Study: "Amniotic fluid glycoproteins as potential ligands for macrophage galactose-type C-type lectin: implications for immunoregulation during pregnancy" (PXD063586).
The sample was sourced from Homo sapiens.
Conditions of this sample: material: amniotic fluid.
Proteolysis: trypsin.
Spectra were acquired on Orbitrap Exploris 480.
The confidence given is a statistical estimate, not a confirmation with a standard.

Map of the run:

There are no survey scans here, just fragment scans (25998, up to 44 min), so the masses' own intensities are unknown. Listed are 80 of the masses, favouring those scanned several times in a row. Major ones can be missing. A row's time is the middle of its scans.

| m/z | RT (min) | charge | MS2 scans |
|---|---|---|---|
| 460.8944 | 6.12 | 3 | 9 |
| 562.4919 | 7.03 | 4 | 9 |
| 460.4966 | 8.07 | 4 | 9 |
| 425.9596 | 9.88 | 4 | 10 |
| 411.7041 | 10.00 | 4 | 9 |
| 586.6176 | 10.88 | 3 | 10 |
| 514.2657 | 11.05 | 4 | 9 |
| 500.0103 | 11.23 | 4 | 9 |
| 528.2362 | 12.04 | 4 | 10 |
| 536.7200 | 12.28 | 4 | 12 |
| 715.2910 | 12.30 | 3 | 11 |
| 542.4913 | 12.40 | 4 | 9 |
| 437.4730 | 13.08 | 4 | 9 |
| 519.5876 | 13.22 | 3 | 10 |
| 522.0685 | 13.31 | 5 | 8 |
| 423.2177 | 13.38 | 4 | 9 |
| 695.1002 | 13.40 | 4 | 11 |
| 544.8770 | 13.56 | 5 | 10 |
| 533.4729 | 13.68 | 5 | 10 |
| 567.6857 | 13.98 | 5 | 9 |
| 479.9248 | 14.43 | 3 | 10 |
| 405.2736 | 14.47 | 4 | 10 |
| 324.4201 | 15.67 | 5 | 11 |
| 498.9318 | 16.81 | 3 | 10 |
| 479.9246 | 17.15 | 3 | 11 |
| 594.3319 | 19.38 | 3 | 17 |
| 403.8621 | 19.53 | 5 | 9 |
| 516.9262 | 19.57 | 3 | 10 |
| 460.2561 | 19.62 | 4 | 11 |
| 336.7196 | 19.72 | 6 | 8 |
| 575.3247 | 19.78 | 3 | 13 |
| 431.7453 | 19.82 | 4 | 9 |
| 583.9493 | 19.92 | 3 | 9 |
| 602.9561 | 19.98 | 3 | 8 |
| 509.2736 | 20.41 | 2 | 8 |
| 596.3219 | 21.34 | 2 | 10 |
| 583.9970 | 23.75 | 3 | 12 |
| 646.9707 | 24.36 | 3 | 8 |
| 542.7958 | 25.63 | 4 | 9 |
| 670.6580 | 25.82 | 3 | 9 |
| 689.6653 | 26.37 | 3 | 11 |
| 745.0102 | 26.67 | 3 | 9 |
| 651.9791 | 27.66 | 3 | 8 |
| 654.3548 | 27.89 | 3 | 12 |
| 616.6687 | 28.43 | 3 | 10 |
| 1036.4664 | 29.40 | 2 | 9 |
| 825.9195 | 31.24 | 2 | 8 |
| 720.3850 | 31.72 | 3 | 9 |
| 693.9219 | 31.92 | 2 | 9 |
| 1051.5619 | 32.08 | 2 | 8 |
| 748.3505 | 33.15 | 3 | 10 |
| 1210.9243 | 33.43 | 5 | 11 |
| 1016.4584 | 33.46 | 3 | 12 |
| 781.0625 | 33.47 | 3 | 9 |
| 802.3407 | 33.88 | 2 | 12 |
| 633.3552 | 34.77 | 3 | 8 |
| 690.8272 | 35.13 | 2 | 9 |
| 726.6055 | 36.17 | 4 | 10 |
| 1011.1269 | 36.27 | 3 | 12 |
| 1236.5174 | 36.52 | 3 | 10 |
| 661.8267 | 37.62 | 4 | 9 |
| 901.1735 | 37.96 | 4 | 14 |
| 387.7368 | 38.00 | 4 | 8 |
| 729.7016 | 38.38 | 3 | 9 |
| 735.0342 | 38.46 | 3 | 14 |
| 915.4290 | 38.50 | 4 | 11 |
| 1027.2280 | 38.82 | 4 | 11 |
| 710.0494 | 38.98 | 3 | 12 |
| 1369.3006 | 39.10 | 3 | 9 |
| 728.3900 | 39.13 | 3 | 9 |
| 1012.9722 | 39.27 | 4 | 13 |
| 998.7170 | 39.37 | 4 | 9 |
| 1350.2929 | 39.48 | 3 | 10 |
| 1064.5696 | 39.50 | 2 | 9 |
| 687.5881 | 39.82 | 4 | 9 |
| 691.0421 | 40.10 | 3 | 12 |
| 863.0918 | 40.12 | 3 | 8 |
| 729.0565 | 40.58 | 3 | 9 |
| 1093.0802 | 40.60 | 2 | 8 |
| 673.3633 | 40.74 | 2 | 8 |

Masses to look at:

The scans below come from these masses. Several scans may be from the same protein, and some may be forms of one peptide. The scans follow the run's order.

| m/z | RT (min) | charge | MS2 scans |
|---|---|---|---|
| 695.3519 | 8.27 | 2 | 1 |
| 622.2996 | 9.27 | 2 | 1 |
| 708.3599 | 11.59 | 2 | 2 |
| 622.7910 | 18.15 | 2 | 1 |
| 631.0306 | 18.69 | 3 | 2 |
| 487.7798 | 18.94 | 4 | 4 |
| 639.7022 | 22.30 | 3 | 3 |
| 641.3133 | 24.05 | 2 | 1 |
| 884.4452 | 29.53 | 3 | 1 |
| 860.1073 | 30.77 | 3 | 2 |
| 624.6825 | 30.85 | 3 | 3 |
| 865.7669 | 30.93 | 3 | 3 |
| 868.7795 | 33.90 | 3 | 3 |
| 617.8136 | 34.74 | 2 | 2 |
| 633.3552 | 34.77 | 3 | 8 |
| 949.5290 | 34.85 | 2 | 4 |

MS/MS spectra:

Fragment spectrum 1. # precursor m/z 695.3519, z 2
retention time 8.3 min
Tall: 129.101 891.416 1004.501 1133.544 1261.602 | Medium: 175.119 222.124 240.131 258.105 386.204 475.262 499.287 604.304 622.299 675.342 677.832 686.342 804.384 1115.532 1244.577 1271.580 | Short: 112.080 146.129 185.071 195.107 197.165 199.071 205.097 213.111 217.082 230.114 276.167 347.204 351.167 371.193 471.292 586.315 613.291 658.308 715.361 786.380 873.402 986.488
First choice: KQELSEAEQATR
Reliability: 99%
Alternatives: -
Peak assignments: {"y1": 175.119, "y2": 276.167, "y3": 347.204, "y4": 475.262, "y5": 604.304, "y6": 675.342, "y7": 804.384, "y8": 891.416, "y9": 1004.501, "y10": 1133.544, "y11": 1261.602, "b3": 386.204, "b4": 499.287, "b5": 586.315, "b6": 715.361, "y7-H2O": 786.380, "y8-H2O": 873.402, "y9-H2O": 986.488, "y10-H2O": 1115.532, "y11-NH3": 1244.577, "y11-H2O++": 622.299, "b2-NH3": 240.131, "a4": 471.292, "precursor-H2O++": 686.342, "int(SE-H2O)": 199.071, "int(SE)": 217.082, "int(QEL)": 371.193}

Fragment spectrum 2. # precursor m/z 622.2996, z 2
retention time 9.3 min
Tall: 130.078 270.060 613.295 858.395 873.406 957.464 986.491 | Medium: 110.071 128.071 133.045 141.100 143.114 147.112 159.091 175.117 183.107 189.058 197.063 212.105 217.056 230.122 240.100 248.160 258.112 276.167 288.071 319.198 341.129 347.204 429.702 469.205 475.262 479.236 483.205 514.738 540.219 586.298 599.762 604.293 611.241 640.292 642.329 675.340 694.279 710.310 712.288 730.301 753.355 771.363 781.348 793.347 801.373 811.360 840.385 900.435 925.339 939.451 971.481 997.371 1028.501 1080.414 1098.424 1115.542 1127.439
First choice: QELSE[-18.0106]AEQATR
Reliability: 40%
Alternatives: QELS[-18.0106]EAEQATR [35%]; QELSEAE[-18.0106]QATR [15%]
Peak assignments (first sequence): {"y1": 175.117, "y2": 276.167, "y3": 347.204, "y4": 475.262, "y6": 675.340, "y8": 873.406, "y9": 986.491, "y10": 1115.542, "b2": 258.112, "b6": 640.292, "y5-H2O": 586.298, "b2-H2O": 240.100, "precursor-H2O++": 613.295}

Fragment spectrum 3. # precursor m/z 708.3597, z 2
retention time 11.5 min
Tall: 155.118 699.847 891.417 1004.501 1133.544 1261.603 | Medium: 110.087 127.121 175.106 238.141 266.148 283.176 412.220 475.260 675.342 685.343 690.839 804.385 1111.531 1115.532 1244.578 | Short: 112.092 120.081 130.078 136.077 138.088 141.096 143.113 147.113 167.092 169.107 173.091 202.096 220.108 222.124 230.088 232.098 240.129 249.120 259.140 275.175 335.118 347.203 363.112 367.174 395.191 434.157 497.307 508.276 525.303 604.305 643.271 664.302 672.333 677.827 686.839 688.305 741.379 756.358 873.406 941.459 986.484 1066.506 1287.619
Relative to scan 1, this peptide measures about 26.02 Da heavier. Shared peaks include that scan's y4, y5, y6, y7, y8, y9, y10 and y11. Moved by the same mass: scan 1's b3 to 412.220, b4 to 525.303, b6 to 741.379.
First choice: [+26.0157]-KQELSEAEQATR
Reliability: 90%
Alternatives: -
Peak assignments: {"y3": 347.203, "y4": 475.260, "y5": 604.305, "y6": 675.342, "y7": 804.385, "y8": 891.417, "y9": 1004.501, "y10": 1133.544, "y11": 1261.603, "b1": 155.118, "b2": 283.176, "b3": 412.220, "b4": 525.303, "b6": 741.379, "b8": 941.459, "y2-NH3": 259.140, "y8-H2O": 873.406, "y9-H2O": 986.484, "y10-H2O": 1115.532, "y11-NH3": 1244.578, "b2-NH3": 266.148, "b3-NH3": 395.191, "b4-NH3": 508.276, "a1": 127.121, "a4": 497.307, "precursor-NH3++": 699.847, "int(AT)": 173.091}

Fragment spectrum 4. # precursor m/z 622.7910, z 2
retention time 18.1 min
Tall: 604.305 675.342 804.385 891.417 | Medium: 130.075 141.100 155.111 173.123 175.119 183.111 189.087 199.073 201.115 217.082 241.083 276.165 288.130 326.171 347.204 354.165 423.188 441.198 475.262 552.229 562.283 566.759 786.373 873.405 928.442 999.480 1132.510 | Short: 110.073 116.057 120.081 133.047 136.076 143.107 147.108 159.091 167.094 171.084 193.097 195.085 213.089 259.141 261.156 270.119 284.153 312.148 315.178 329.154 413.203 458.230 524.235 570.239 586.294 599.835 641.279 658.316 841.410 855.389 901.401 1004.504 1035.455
Relative to scan 1, the neutral mass is about 145.12 Da lighter. Recurring here: scan 1's y2, y3, y4, y5, y6, y7, y8 and y9. Moved by the same mass: that scan's b3 to 241.083 (b2 here), b4 to 354.165 (b3 here), b5 to 441.198 (b4 here), b6 to 570.239 (b5 here).
First choice: [-17.0265]-QELSEAEQATR
Reliability: 99%
Alternatives: -
Peak assignments: {"y1": 175.119, "y2": 276.165, "y3": 347.204, "y4": 475.262, "y5": 604.305, "y6": 675.342, "y7": 804.385, "y8": 891.417, "y9": 1004.504, "b2": 241.083, "b3": 354.165, "b4": 441.198, "b5": 570.239, "b6": 641.279, "y2-NH3": 259.141, "y5-H2O": 586.294, "y6-NH3": 658.316, "y7-H2O": 786.373, "y8-H2O": 873.405, "b4-H2O": 423.188, "b5-H2O": 552.229, "a2": 213.089, "a3": 326.171, "a4": 413.203, "int(SE-CO)": 189.087, "int(SE-H2O)": 199.073, "int(SE)": 217.082}

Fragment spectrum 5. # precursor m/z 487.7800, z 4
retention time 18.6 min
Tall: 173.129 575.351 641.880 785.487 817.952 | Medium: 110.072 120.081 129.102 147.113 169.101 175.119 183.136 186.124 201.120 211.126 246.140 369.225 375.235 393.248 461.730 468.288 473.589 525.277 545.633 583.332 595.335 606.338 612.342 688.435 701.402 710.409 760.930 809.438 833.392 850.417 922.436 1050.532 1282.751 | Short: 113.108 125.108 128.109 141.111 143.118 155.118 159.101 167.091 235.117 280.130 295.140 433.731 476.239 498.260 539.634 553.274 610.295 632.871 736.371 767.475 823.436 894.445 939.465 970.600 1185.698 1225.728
First choice: LSINTHPSQK[+57.0215]PLSITVR
Reliability: 90%
Alternatives: -
Peak assignments: {"y1": 175.119, "y3": 375.235, "y5": 575.351, "y6": 688.435, "y7": 785.487, "y7++": 393.248, "y8": 970.600, "y10": 1185.698, "y11": 1282.751, "y11++": 641.880, "y12++": 710.409, "y13++": 760.930, "y14++": 817.952, "y14+++": 545.633, "y15+++": 583.332, "y16+++": 612.342, "b2": 201.120, "y7-H2O": 767.475, "y11-H2O++": 632.871, "y12-H2O++": 701.402, "y14-NH3++": 809.438, "a2": 173.129, "int(HP)": 235.117, "imm. H": 110.072}

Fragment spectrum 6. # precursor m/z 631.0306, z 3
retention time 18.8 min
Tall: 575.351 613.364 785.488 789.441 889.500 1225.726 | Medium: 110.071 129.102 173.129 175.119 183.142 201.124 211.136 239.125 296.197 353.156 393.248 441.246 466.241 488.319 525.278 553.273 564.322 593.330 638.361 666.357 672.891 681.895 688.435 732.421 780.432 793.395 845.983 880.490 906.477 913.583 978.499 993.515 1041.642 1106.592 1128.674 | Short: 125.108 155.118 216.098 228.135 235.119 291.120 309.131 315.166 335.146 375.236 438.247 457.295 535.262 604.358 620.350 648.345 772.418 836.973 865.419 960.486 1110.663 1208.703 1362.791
Relative to scan 5, the neutral mass is about 57.02 Da lighter. Shared peaks include that scan's b2, y1, y3, y5, y6, y7 and y7++. Shifted by that mass, divided by the ion's charge: that scan's y8 to 913.583, y10 to 1128.674, y11 to 1225.726, y11++ to 613.364, y12++ to 681.895.
First choice: LSINTHPSQKPLSITVR
Reliability: 99%
Alternatives: -
Peak assignments: {"y1": 175.119, "y3": 375.236, "y4": 488.319, "y5": 575.351, "y6": 688.435, "y7": 785.488, "y7++": 393.248, "y8": 913.583, "y8++": 457.295, "y9": 1041.642, "y10": 1128.674, "y11": 1225.726, "y11++": 613.364, "y12": 1362.791, "y12++": 681.895, "y13++": 732.421, "y14++": 789.441, "y15++": 845.983, "y15+++": 564.322, "y16++": 889.500, "b2": 201.124, "b6": 666.357, "b9": 978.499, "b10": 1106.592, "y10-H2O": 1110.663, "y11-NH3": 1208.703, "y11-H2O++": 604.358, "y12-H2O++": 672.891, "y14-H2O++": 780.432, "y15-H2O++": 836.973, "y16-H2O++": 880.490, "b3-H2O": 296.197, "b6-H2O": 648.345, "b9-H2O": 960.486, "a2": 173.129, "a6": 638.361, "int(NT)": 216.098, "int(IN)": 228.135, "int(HP)": 235.119, "int(SIN)": 315.166, "int(NTH-H2O)": 335.146, "int(NTH)": 353.156, "int(PSQK)": 441.246, "int(INTH)": 466.241, "imm. H": 110.071}

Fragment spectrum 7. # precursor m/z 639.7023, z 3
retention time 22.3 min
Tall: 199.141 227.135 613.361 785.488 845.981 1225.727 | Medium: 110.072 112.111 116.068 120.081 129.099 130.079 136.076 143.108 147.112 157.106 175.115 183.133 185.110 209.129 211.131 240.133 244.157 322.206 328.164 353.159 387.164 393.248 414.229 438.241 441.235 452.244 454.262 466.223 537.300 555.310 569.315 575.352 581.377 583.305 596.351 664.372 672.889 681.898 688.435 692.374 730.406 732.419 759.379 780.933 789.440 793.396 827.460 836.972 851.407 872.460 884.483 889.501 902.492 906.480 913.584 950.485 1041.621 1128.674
Against scan 6, the neutral mass is about 26.02 Da heavier. Shared peaks include scan 6's y8, y10, y11, y11++, y12++, y13++, y15++ and y16++. Moved by the same mass: that scan's b2 to 227.135, b6 to 692.374.
First choice: [+26.0157]-LSINTHPSQKPLSITVR
Reliability: 85%
Alternatives: -
Peak assignments: {"y5": 575.352, "y6": 688.435, "y7": 785.488, "y7++": 393.248, "y8": 913.584, "y10": 1128.674, "y11": 1225.727, "y11++": 613.361, "y12++": 681.898, "y13++": 732.419, "y15++": 845.981, "y16++": 889.501, "b2": 227.135, "b4": 454.262, "b5": 555.310, "b6": 692.374, "y12-H2O++": 672.889, "y14-NH3++": 780.933, "y15-H2O++": 836.972, "b2-H2O": 209.129, "b5-H2O": 537.300, "a1": 112.111, "a2": 199.141, "int(NTH)": 353.159, "imm. H": 110.072}

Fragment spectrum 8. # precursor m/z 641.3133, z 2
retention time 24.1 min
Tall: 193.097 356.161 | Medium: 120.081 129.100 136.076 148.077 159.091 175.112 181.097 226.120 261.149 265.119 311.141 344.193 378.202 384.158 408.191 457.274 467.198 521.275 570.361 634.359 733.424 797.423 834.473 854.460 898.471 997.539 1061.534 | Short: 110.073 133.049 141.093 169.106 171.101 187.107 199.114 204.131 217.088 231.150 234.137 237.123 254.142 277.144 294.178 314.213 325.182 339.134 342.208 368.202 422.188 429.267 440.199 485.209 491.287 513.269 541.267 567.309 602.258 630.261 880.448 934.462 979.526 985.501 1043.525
First choice: [+57.0215]-YYTYLIM[+15.9949]NK
Reliability: 85%
Alternatives: -
Peak assignments: {"y3": 408.191, "y4": 521.275, "y5": 634.359, "y6": 797.423, "y7": 898.471, "y8": 1061.534, "b2": 384.158, "y3-CH4SO": 344.193, "y4-CH4SO": 457.274, "y5-CH4SO": 570.361, "y6-CH4SO": 733.424, "y7-CH4SO": 834.473, "y8-CH4SO": 997.539, "y8-H2O": 1043.525, "b4-H2O": 630.261, "a1": 193.097, "a2": 356.161, "int(YT-CO)": 237.123, "int(YT)": 265.119, "int(TYL)": 378.202, "int(TYLI)": 491.287, "int(YTYL)": 541.267, "imm. Y": 136.076}

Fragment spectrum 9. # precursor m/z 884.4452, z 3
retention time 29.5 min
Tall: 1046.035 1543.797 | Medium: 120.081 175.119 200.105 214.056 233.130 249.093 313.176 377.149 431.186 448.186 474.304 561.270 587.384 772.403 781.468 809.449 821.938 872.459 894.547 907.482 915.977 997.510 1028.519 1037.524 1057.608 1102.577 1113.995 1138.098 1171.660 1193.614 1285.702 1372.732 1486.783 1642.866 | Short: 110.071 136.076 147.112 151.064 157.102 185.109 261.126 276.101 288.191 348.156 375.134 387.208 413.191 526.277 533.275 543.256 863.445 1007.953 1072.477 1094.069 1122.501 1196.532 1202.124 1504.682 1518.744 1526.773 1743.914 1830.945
First choice: TM[+15.9949]QALPYSTVGNSNNYLH[+57.0215]LSVLR
Reliability: 90%
Alternatives: -
Peak assignments: {"y1": 175.119, "y4": 474.304, "y5": 587.384, "y6": 781.468, "y7": 894.547, "y8": 1057.608, "y9": 1171.660, "y10": 1285.702, "y11": 1372.732, "y12": 1486.783, "y13": 1543.797, "y13++": 772.403, "y14": 1642.866, "y14++": 821.938, "y15": 1743.914, "y15++": 872.459, "y16": 1830.945, "y16++": 915.977, "y17++": 997.510, "y18++": 1046.035, "y19++": 1102.577, "y20++": 1138.098, "y21++": 1202.124, "b2": 249.093, "b3": 377.149, "b4": 448.186, "b5": 561.270, "y13-NH3": 1526.773, "y18-NH3++": 1037.524, "y19-NH3++": 1094.069, "y21-NH3++": 1193.614, "b5-H2O": 543.256, "a5": 533.275, "int(PY-CO)": 233.130, "int(PY)": 261.126, "int(M[+15.9949]Q)": 276.101, "int(PYS)": 348.156, "imm. H": 110.071, "imm. Y": 136.076}

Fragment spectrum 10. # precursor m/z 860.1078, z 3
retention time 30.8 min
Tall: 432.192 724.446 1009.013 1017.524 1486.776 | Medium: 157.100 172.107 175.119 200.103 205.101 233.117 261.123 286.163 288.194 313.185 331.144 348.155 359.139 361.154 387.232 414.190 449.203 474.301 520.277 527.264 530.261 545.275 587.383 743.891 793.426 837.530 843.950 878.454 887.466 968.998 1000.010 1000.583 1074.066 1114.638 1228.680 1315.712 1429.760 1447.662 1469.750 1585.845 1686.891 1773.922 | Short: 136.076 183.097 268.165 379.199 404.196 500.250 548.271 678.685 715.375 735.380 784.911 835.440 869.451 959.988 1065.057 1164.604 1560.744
Against scan 9, the neutral mass is about 73.01 Da lighter. Recurring here: scan 9's y1, y4 and y5.
First choice: TMQALPYSTVGNSNNYLHLSVLR
Reliability: 99%
Alternatives: -
Peak assignments: {"y1": 175.119, "y4": 474.301, "y5": 587.383, "y6": 724.446, "y7": 837.530, "y9": 1114.638, "y10": 1228.680, "y11": 1315.712, "y12": 1429.760, "y12++": 715.375, "y13": 1486.776, "y13++": 743.891, "y14": 1585.845, "y14++": 793.426, "y15": 1686.891, "y15++": 843.950, "y16": 1773.922, "y16++": 887.466, "y17++": 968.998, "y18++": 1017.524, "y19++": 1074.066, "b3": 361.154, "b4": 432.192, "b5": 545.275, "y13-NH3": 1469.750, "y13-NH3++": 735.380, "y14-NH3++": 784.911, "y15-NH3++": 835.440, "y16-H2O++": 878.454, "y17-H2O++": 959.988, "y18-NH3++": 1009.013, "y19-H2O++": 1065.057, "y21-H2O++": 1164.604, "b5-H2O": 527.264, "b14-NH3": 1447.662, "a2": 205.101, "a4": 404.196, "int(QA-CO)": 172.107, "int(QA)": 200.103, "int(PY)": 261.123, "int(QAL)": 313.185, "int(MQA)": 331.144, "int(PYS)": 348.155, "int(PYST)": 449.203, "int(PYSTV)": 548.271, "imm. Y": 136.076}

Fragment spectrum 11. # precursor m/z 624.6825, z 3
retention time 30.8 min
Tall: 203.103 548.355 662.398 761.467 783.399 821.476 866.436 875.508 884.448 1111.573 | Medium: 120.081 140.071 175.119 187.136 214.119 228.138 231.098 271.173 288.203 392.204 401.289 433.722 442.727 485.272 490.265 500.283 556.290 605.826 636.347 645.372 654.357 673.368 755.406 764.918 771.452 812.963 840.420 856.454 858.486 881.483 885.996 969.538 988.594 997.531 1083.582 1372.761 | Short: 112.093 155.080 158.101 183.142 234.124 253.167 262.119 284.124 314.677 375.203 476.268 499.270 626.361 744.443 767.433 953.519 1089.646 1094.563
First choice: TELRPGETLNVNFLLR
Reliability: 99%
Alternatives: -
Peak assignments: {"y1": 175.119, "y2": 288.203, "y3": 401.289, "y4": 548.355, "y5": 662.398, "y6": 761.467, "y7": 875.508, "y8": 988.594, "y9": 1089.646, "y12": 1372.761, "y14++": 821.476, "y15++": 885.996, "b2": 231.098, "b4": 500.283, "b6": 654.357, "b7": 783.399, "b7++": 392.204, "b8": 884.448, "b8++": 442.727, "b9": 997.531, "b9++": 499.270, "b10": 1111.573, "b10++": 556.290, "b11++": 605.826, "y2-NH3": 271.173, "y5-NH3": 645.372, "y6-NH3": 744.443, "y7-NH3": 858.486, "y14-NH3++": 812.963, "b6-H2O": 636.347, "b8-H2O": 866.436, "b8-H2O++": 433.722, "b9-H2O++": 490.265, "a2": 203.103, "a6": 626.361, "a7": 755.406, "a8": 856.454, "a9": 969.538, "a10": 1083.582, "int(PG)": 155.080, "int(NV)": 214.119, "int(NF-CO)": 234.124, "int(NF)": 262.119, "int(PGE)": 284.124, "int(NFL)": 375.203, "imm. F": 120.081}

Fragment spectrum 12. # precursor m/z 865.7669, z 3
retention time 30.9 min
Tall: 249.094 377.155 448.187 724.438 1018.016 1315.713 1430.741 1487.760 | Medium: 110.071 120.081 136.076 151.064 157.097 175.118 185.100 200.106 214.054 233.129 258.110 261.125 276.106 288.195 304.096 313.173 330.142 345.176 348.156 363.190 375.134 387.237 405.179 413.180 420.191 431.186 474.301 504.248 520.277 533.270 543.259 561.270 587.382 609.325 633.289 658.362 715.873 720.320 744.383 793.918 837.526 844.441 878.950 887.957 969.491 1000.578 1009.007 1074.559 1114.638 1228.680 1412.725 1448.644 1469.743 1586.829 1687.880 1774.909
Relative to scan 9, this peptide measures about 56.03 Da lighter. Recurring here: that scan's b4, b5, y1, y4 and y5. Shifted by that mass, divided by the ion's charge: scan 9's y12 to 1430.741, y13 to 1487.760, y13++ to 744.383, y14 to 1586.829, y14++ to 793.918.
First choice: TM[+15.9949]QALPYSTVGN[+0.9840]SNNYLHLSVLR
Reliability: 99%
Alternatives: -
Peak assignments: {"y1": 175.118, "y4": 474.301, "y5": 587.382, "y7": 837.526, "y9": 1114.638, "y10": 1228.680, "y11": 1315.713, "y11++": 658.362, "y12": 1430.741, "y12++": 715.873, "y13": 1487.760, "y13++": 744.383, "y14": 1586.829, "y14++": 793.918, "y15": 1687.880, "y15++": 844.441, "y16": 1774.909, "y16++": 887.957, "y17++": 969.491, "y18++": 1018.016, "y19++": 1074.559, "b4": 448.187, "b5": 561.270, "y12-H2O": 1412.725, "y13-H2O": 1469.743, "y16-H2O++": 878.950, "y18-H2O++": 1009.007, "b5-H2O": 543.259, "a4": 420.191, "int(VG)": 157.097, "int(PY-CO)": 233.129, "int(PY)": 261.125, "int(STVG)": 345.176, "int(PYS)": 348.156, "imm. H": 110.071, "imm. Y": 136.076}

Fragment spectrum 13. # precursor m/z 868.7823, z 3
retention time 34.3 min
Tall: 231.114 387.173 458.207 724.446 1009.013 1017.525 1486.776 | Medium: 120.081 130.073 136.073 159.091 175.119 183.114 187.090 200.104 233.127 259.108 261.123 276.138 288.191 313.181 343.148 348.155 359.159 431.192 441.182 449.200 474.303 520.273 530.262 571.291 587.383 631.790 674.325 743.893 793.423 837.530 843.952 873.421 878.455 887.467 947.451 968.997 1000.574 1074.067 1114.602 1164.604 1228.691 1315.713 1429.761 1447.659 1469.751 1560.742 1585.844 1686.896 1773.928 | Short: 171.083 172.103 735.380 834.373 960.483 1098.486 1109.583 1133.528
Relative to scan 10, this peptide measures about 26.02 Da heavier. Shared peaks include scan 10's y14++, y15, y15++, y16, y16++, y17++, y18++ and y19++. Moved by the same mass: scan 10's b3 to 387.173, b4 to 458.207, b5 to 571.291.
First choice: [+26.0157]-TMQALPYSTVGNSNNYLHLSVLR
Reliability: 85%
Alternatives: -
Peak assignments: {"y1": 175.119, "y4": 474.303, "y5": 587.383, "y6": 724.446, "y7": 837.530, "y10": 1228.691, "y11": 1315.713, "y12": 1429.761, "y13": 1486.776, "y13++": 743.893, "y14": 1585.844, "y14++": 793.423, "y15": 1686.896, "y15++": 843.952, "y16": 1773.928, "y16++": 887.467, "y17++": 968.997, "y18++": 1017.525, "y19++": 1074.067, "y20++": 1109.583, "b2": 259.108, "b3": 387.173, "b4": 458.207, "b5": 571.291, "y13-NH3": 1469.751, "y13-NH3++": 735.380, "y16-H2O++": 878.455, "y17-NH3++": 960.483, "y18-NH3++": 1009.013, "y21-H2O++": 1164.604, "b4-NH3": 441.182, "a2": 231.114, "int(QA)": 200.104, "int(PY-CO)": 233.127, "int(PY)": 261.123, "int(PYS)": 348.155, "int(PYST)": 449.200, "imm. Y": 136.073}

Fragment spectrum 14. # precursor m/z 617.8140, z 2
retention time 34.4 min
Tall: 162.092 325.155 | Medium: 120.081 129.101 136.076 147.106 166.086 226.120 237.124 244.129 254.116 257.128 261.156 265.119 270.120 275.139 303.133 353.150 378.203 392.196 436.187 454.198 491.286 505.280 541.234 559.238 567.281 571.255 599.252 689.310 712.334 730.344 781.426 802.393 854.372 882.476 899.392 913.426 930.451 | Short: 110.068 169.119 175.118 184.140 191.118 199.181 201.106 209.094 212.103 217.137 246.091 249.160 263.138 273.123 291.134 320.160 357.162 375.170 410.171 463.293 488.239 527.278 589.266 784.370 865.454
First choice: [+26.0157]-YYTYLIMNK
Reliability: 85%
Alternatives: -
Peak assignments: {"y2": 261.156, "y3": 392.196, "y4": 505.280, "y6": 781.426, "y7": 882.476, "b2": 353.150, "b3": 454.198, "b5": 730.344, "y2-NH3": 244.129, "y3-NH3": 375.170, "y7-NH3": 865.454, "b3-H2O": 436.187, "b4-H2O": 599.252, "b5-H2O": 712.334, "a1": 162.092, "a2": 325.155, "int(YT-CO)": 237.124, "int(MN)": 246.091, "int(YT)": 265.119, "int(TYL)": 378.203, "int(TYLI)": 491.286, "imm. Y": 136.076}

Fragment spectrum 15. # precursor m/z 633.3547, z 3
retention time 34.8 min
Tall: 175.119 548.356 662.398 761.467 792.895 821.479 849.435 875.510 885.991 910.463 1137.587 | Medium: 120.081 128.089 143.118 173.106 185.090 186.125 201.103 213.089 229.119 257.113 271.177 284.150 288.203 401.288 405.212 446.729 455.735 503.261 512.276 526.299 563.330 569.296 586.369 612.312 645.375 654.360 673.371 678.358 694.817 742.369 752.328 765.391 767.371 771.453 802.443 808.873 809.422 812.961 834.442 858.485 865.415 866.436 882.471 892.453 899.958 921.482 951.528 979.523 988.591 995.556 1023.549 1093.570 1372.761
Relative to scan 11, the neutral mass is about 26.02 Da heavier. The peaks in common include that scan's y4, y5, y6, y7, y8, y12, y14++ and y15++. Shifted by that mass, divided by the ion's charge: scan 11's b2 to 257.113, b4 to 526.299, b7 to 809.422, b7++ to 405.212, b8 to 910.463.
First choice: [+26.0157]-TELRPGETLNVNFLLR
Reliability: 60%
Alternatives: -
Peak assignments: {"y1": 175.119, "y2": 288.203, "y3": 401.288, "y4": 548.356, "y5": 662.398, "y6": 761.467, "y7": 875.510, "y8": 988.591, "y12": 1372.761, "y14++": 821.479, "y15++": 885.991, "b2": 257.113, "b4": 526.299, "b7": 809.422, "b7++": 405.212, "b8": 910.463, "b8++": 455.735, "b9": 1023.549, "b9++": 512.276, "b10": 1137.587, "b10++": 569.296, "y2-NH3": 271.177, "y5-NH3": 645.375, "y7-NH3": 858.485, "y14-NH3++": 812.961, "b8-H2O": 892.453, "b8-H2O++": 446.729, "a2": 229.119, "a8": 882.471, "a9": 995.556, "imm. F": 120.081}

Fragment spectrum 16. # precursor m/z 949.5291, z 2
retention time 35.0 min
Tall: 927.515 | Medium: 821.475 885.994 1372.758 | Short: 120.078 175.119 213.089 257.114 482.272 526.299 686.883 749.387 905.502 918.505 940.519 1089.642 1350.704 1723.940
First choice: [+26.0157]-TELRPGETLNVNFLLR
Reliability: 35%
Alternatives: -
Peak assignments: {"y1": 175.119, "y9": 1089.642, "y12": 1372.758, "y12++": 686.883, "y14++": 821.475, "y15++": 885.994, "b2": 257.114, "b4": 526.299, "b12": 1350.704, "b13++": 749.387, "b15": 1723.940, "precursor-H2O++": 940.519}

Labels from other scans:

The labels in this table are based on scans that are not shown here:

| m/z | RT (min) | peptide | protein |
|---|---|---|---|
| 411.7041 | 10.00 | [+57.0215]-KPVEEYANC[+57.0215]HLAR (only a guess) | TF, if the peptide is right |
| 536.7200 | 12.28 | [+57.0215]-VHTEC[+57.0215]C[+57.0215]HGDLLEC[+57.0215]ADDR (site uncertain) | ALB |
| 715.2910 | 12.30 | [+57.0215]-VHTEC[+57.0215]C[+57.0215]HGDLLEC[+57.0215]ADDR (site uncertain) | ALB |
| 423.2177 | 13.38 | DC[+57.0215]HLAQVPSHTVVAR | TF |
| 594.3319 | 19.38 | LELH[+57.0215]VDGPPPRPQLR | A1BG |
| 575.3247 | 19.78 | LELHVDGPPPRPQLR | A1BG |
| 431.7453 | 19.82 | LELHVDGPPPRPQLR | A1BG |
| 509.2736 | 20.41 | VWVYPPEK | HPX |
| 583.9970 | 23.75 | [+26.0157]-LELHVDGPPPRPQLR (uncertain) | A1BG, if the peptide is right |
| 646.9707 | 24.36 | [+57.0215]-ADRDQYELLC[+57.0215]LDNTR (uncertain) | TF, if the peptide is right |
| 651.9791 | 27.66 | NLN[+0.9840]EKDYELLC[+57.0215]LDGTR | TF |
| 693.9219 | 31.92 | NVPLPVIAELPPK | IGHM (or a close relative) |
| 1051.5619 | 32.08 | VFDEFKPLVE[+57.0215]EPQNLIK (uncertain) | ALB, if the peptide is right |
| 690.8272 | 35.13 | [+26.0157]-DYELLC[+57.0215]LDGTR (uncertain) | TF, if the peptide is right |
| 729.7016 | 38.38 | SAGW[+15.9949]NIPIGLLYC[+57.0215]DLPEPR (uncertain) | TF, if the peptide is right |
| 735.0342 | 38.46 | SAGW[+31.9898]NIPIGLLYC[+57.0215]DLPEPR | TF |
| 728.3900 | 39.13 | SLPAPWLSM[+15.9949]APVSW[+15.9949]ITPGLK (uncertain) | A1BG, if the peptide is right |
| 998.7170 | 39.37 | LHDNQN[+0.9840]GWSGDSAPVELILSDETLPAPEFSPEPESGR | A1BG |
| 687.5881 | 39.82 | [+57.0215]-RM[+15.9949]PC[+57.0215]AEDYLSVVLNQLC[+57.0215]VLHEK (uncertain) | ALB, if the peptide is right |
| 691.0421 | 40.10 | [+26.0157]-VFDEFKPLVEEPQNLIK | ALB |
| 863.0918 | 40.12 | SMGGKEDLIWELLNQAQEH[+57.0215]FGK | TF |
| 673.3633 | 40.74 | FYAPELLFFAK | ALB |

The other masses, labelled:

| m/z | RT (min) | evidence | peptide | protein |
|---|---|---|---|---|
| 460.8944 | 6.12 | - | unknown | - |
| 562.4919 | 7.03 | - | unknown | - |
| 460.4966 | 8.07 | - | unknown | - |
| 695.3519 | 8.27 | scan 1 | KQELSEAEQATR | C3 |
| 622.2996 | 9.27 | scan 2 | QELSE[-18.0106]AEQATR (site uncertain) | C3 |
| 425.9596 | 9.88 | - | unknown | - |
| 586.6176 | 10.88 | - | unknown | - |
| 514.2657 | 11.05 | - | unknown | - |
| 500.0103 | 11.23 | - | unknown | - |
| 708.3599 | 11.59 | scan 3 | [+26.0157]-KQELSEAEQATR | C3 |
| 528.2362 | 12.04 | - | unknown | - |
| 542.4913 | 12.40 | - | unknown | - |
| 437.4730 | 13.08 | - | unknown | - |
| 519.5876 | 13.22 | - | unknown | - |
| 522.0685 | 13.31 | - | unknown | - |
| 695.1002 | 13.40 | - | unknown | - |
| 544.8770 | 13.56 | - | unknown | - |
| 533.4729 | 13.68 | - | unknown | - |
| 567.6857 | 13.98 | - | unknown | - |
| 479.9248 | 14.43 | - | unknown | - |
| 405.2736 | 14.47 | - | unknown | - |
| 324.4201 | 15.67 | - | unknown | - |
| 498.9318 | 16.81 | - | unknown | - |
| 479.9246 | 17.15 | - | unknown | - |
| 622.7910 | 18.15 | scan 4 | [-17.0265]-QELSEAEQATR | C3 |
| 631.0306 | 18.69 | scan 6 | LSINTHPSQKPLSITVR | C3 |
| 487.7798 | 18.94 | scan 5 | LSINTHPSQK[+57.0215]PLSITVR | C3 |
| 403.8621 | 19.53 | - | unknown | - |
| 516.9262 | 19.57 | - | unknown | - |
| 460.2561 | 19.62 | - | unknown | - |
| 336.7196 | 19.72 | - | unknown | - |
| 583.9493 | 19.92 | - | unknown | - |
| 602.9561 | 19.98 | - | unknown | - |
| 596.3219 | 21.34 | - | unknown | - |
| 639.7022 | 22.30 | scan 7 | [+26.0157]-LSINTHPSQKPLSITVR | C3 |
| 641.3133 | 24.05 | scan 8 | [+57.0215]-YYTYLIM[+15.9949]NK | C3 |
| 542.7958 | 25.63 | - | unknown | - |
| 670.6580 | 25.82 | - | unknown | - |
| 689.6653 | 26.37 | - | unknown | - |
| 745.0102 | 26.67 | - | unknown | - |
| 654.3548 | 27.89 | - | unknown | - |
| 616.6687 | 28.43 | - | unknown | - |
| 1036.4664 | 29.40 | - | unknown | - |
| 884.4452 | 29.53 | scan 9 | TM[+15.9949]QALPYSTVGNSNNYLH[+57.0215]LSVLR | C3 |
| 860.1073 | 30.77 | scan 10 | TMQALPYSTVGNSNNYLHLSVLR | C3 |
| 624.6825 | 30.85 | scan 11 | TELRPGETLNVNFLLR | C3 |
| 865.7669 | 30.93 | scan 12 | TM[+15.9949]QALPYSTVGN[+0.9840]SNNYLHLSVLR | C3 |
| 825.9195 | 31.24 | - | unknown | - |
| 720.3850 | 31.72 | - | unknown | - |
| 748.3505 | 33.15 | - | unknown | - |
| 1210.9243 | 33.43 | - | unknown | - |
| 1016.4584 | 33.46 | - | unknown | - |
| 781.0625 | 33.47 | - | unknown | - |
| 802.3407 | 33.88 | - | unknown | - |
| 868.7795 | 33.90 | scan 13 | [+26.0157]-TMQALPYSTVGNSNNYLHLSVLR | C3 |
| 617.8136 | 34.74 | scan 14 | [+26.0157]-YYTYLIMNK | C3 |
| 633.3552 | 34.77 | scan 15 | [+26.0157]-TELRPGETLNVNFLLR (uncertain) | C3, if the peptide is right |
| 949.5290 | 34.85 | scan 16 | [+26.0157]-TELRPGETLNVNFLLR (only a guess) | C3, if the peptide is right |
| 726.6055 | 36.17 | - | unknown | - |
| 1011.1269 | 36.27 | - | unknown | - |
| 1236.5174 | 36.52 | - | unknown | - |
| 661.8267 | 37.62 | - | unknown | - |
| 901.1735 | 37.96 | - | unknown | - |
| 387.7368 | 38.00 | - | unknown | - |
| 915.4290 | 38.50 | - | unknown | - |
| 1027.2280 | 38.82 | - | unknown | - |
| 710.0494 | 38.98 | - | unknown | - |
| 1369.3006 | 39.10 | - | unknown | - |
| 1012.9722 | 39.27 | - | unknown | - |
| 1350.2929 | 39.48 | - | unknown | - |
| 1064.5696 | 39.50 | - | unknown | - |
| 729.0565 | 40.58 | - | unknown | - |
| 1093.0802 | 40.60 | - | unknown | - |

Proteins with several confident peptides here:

- Scans 1, 2, 3, 4, 5, 6, 7, 8, 9, 10, 11, 12, 13 and 14: 6 peptides of Complement C3 (C3, P01024). These scans cover residues 409-425, 428-478 and 489-497 of its 1663 residues. Scans 15 and 16 may belong here too.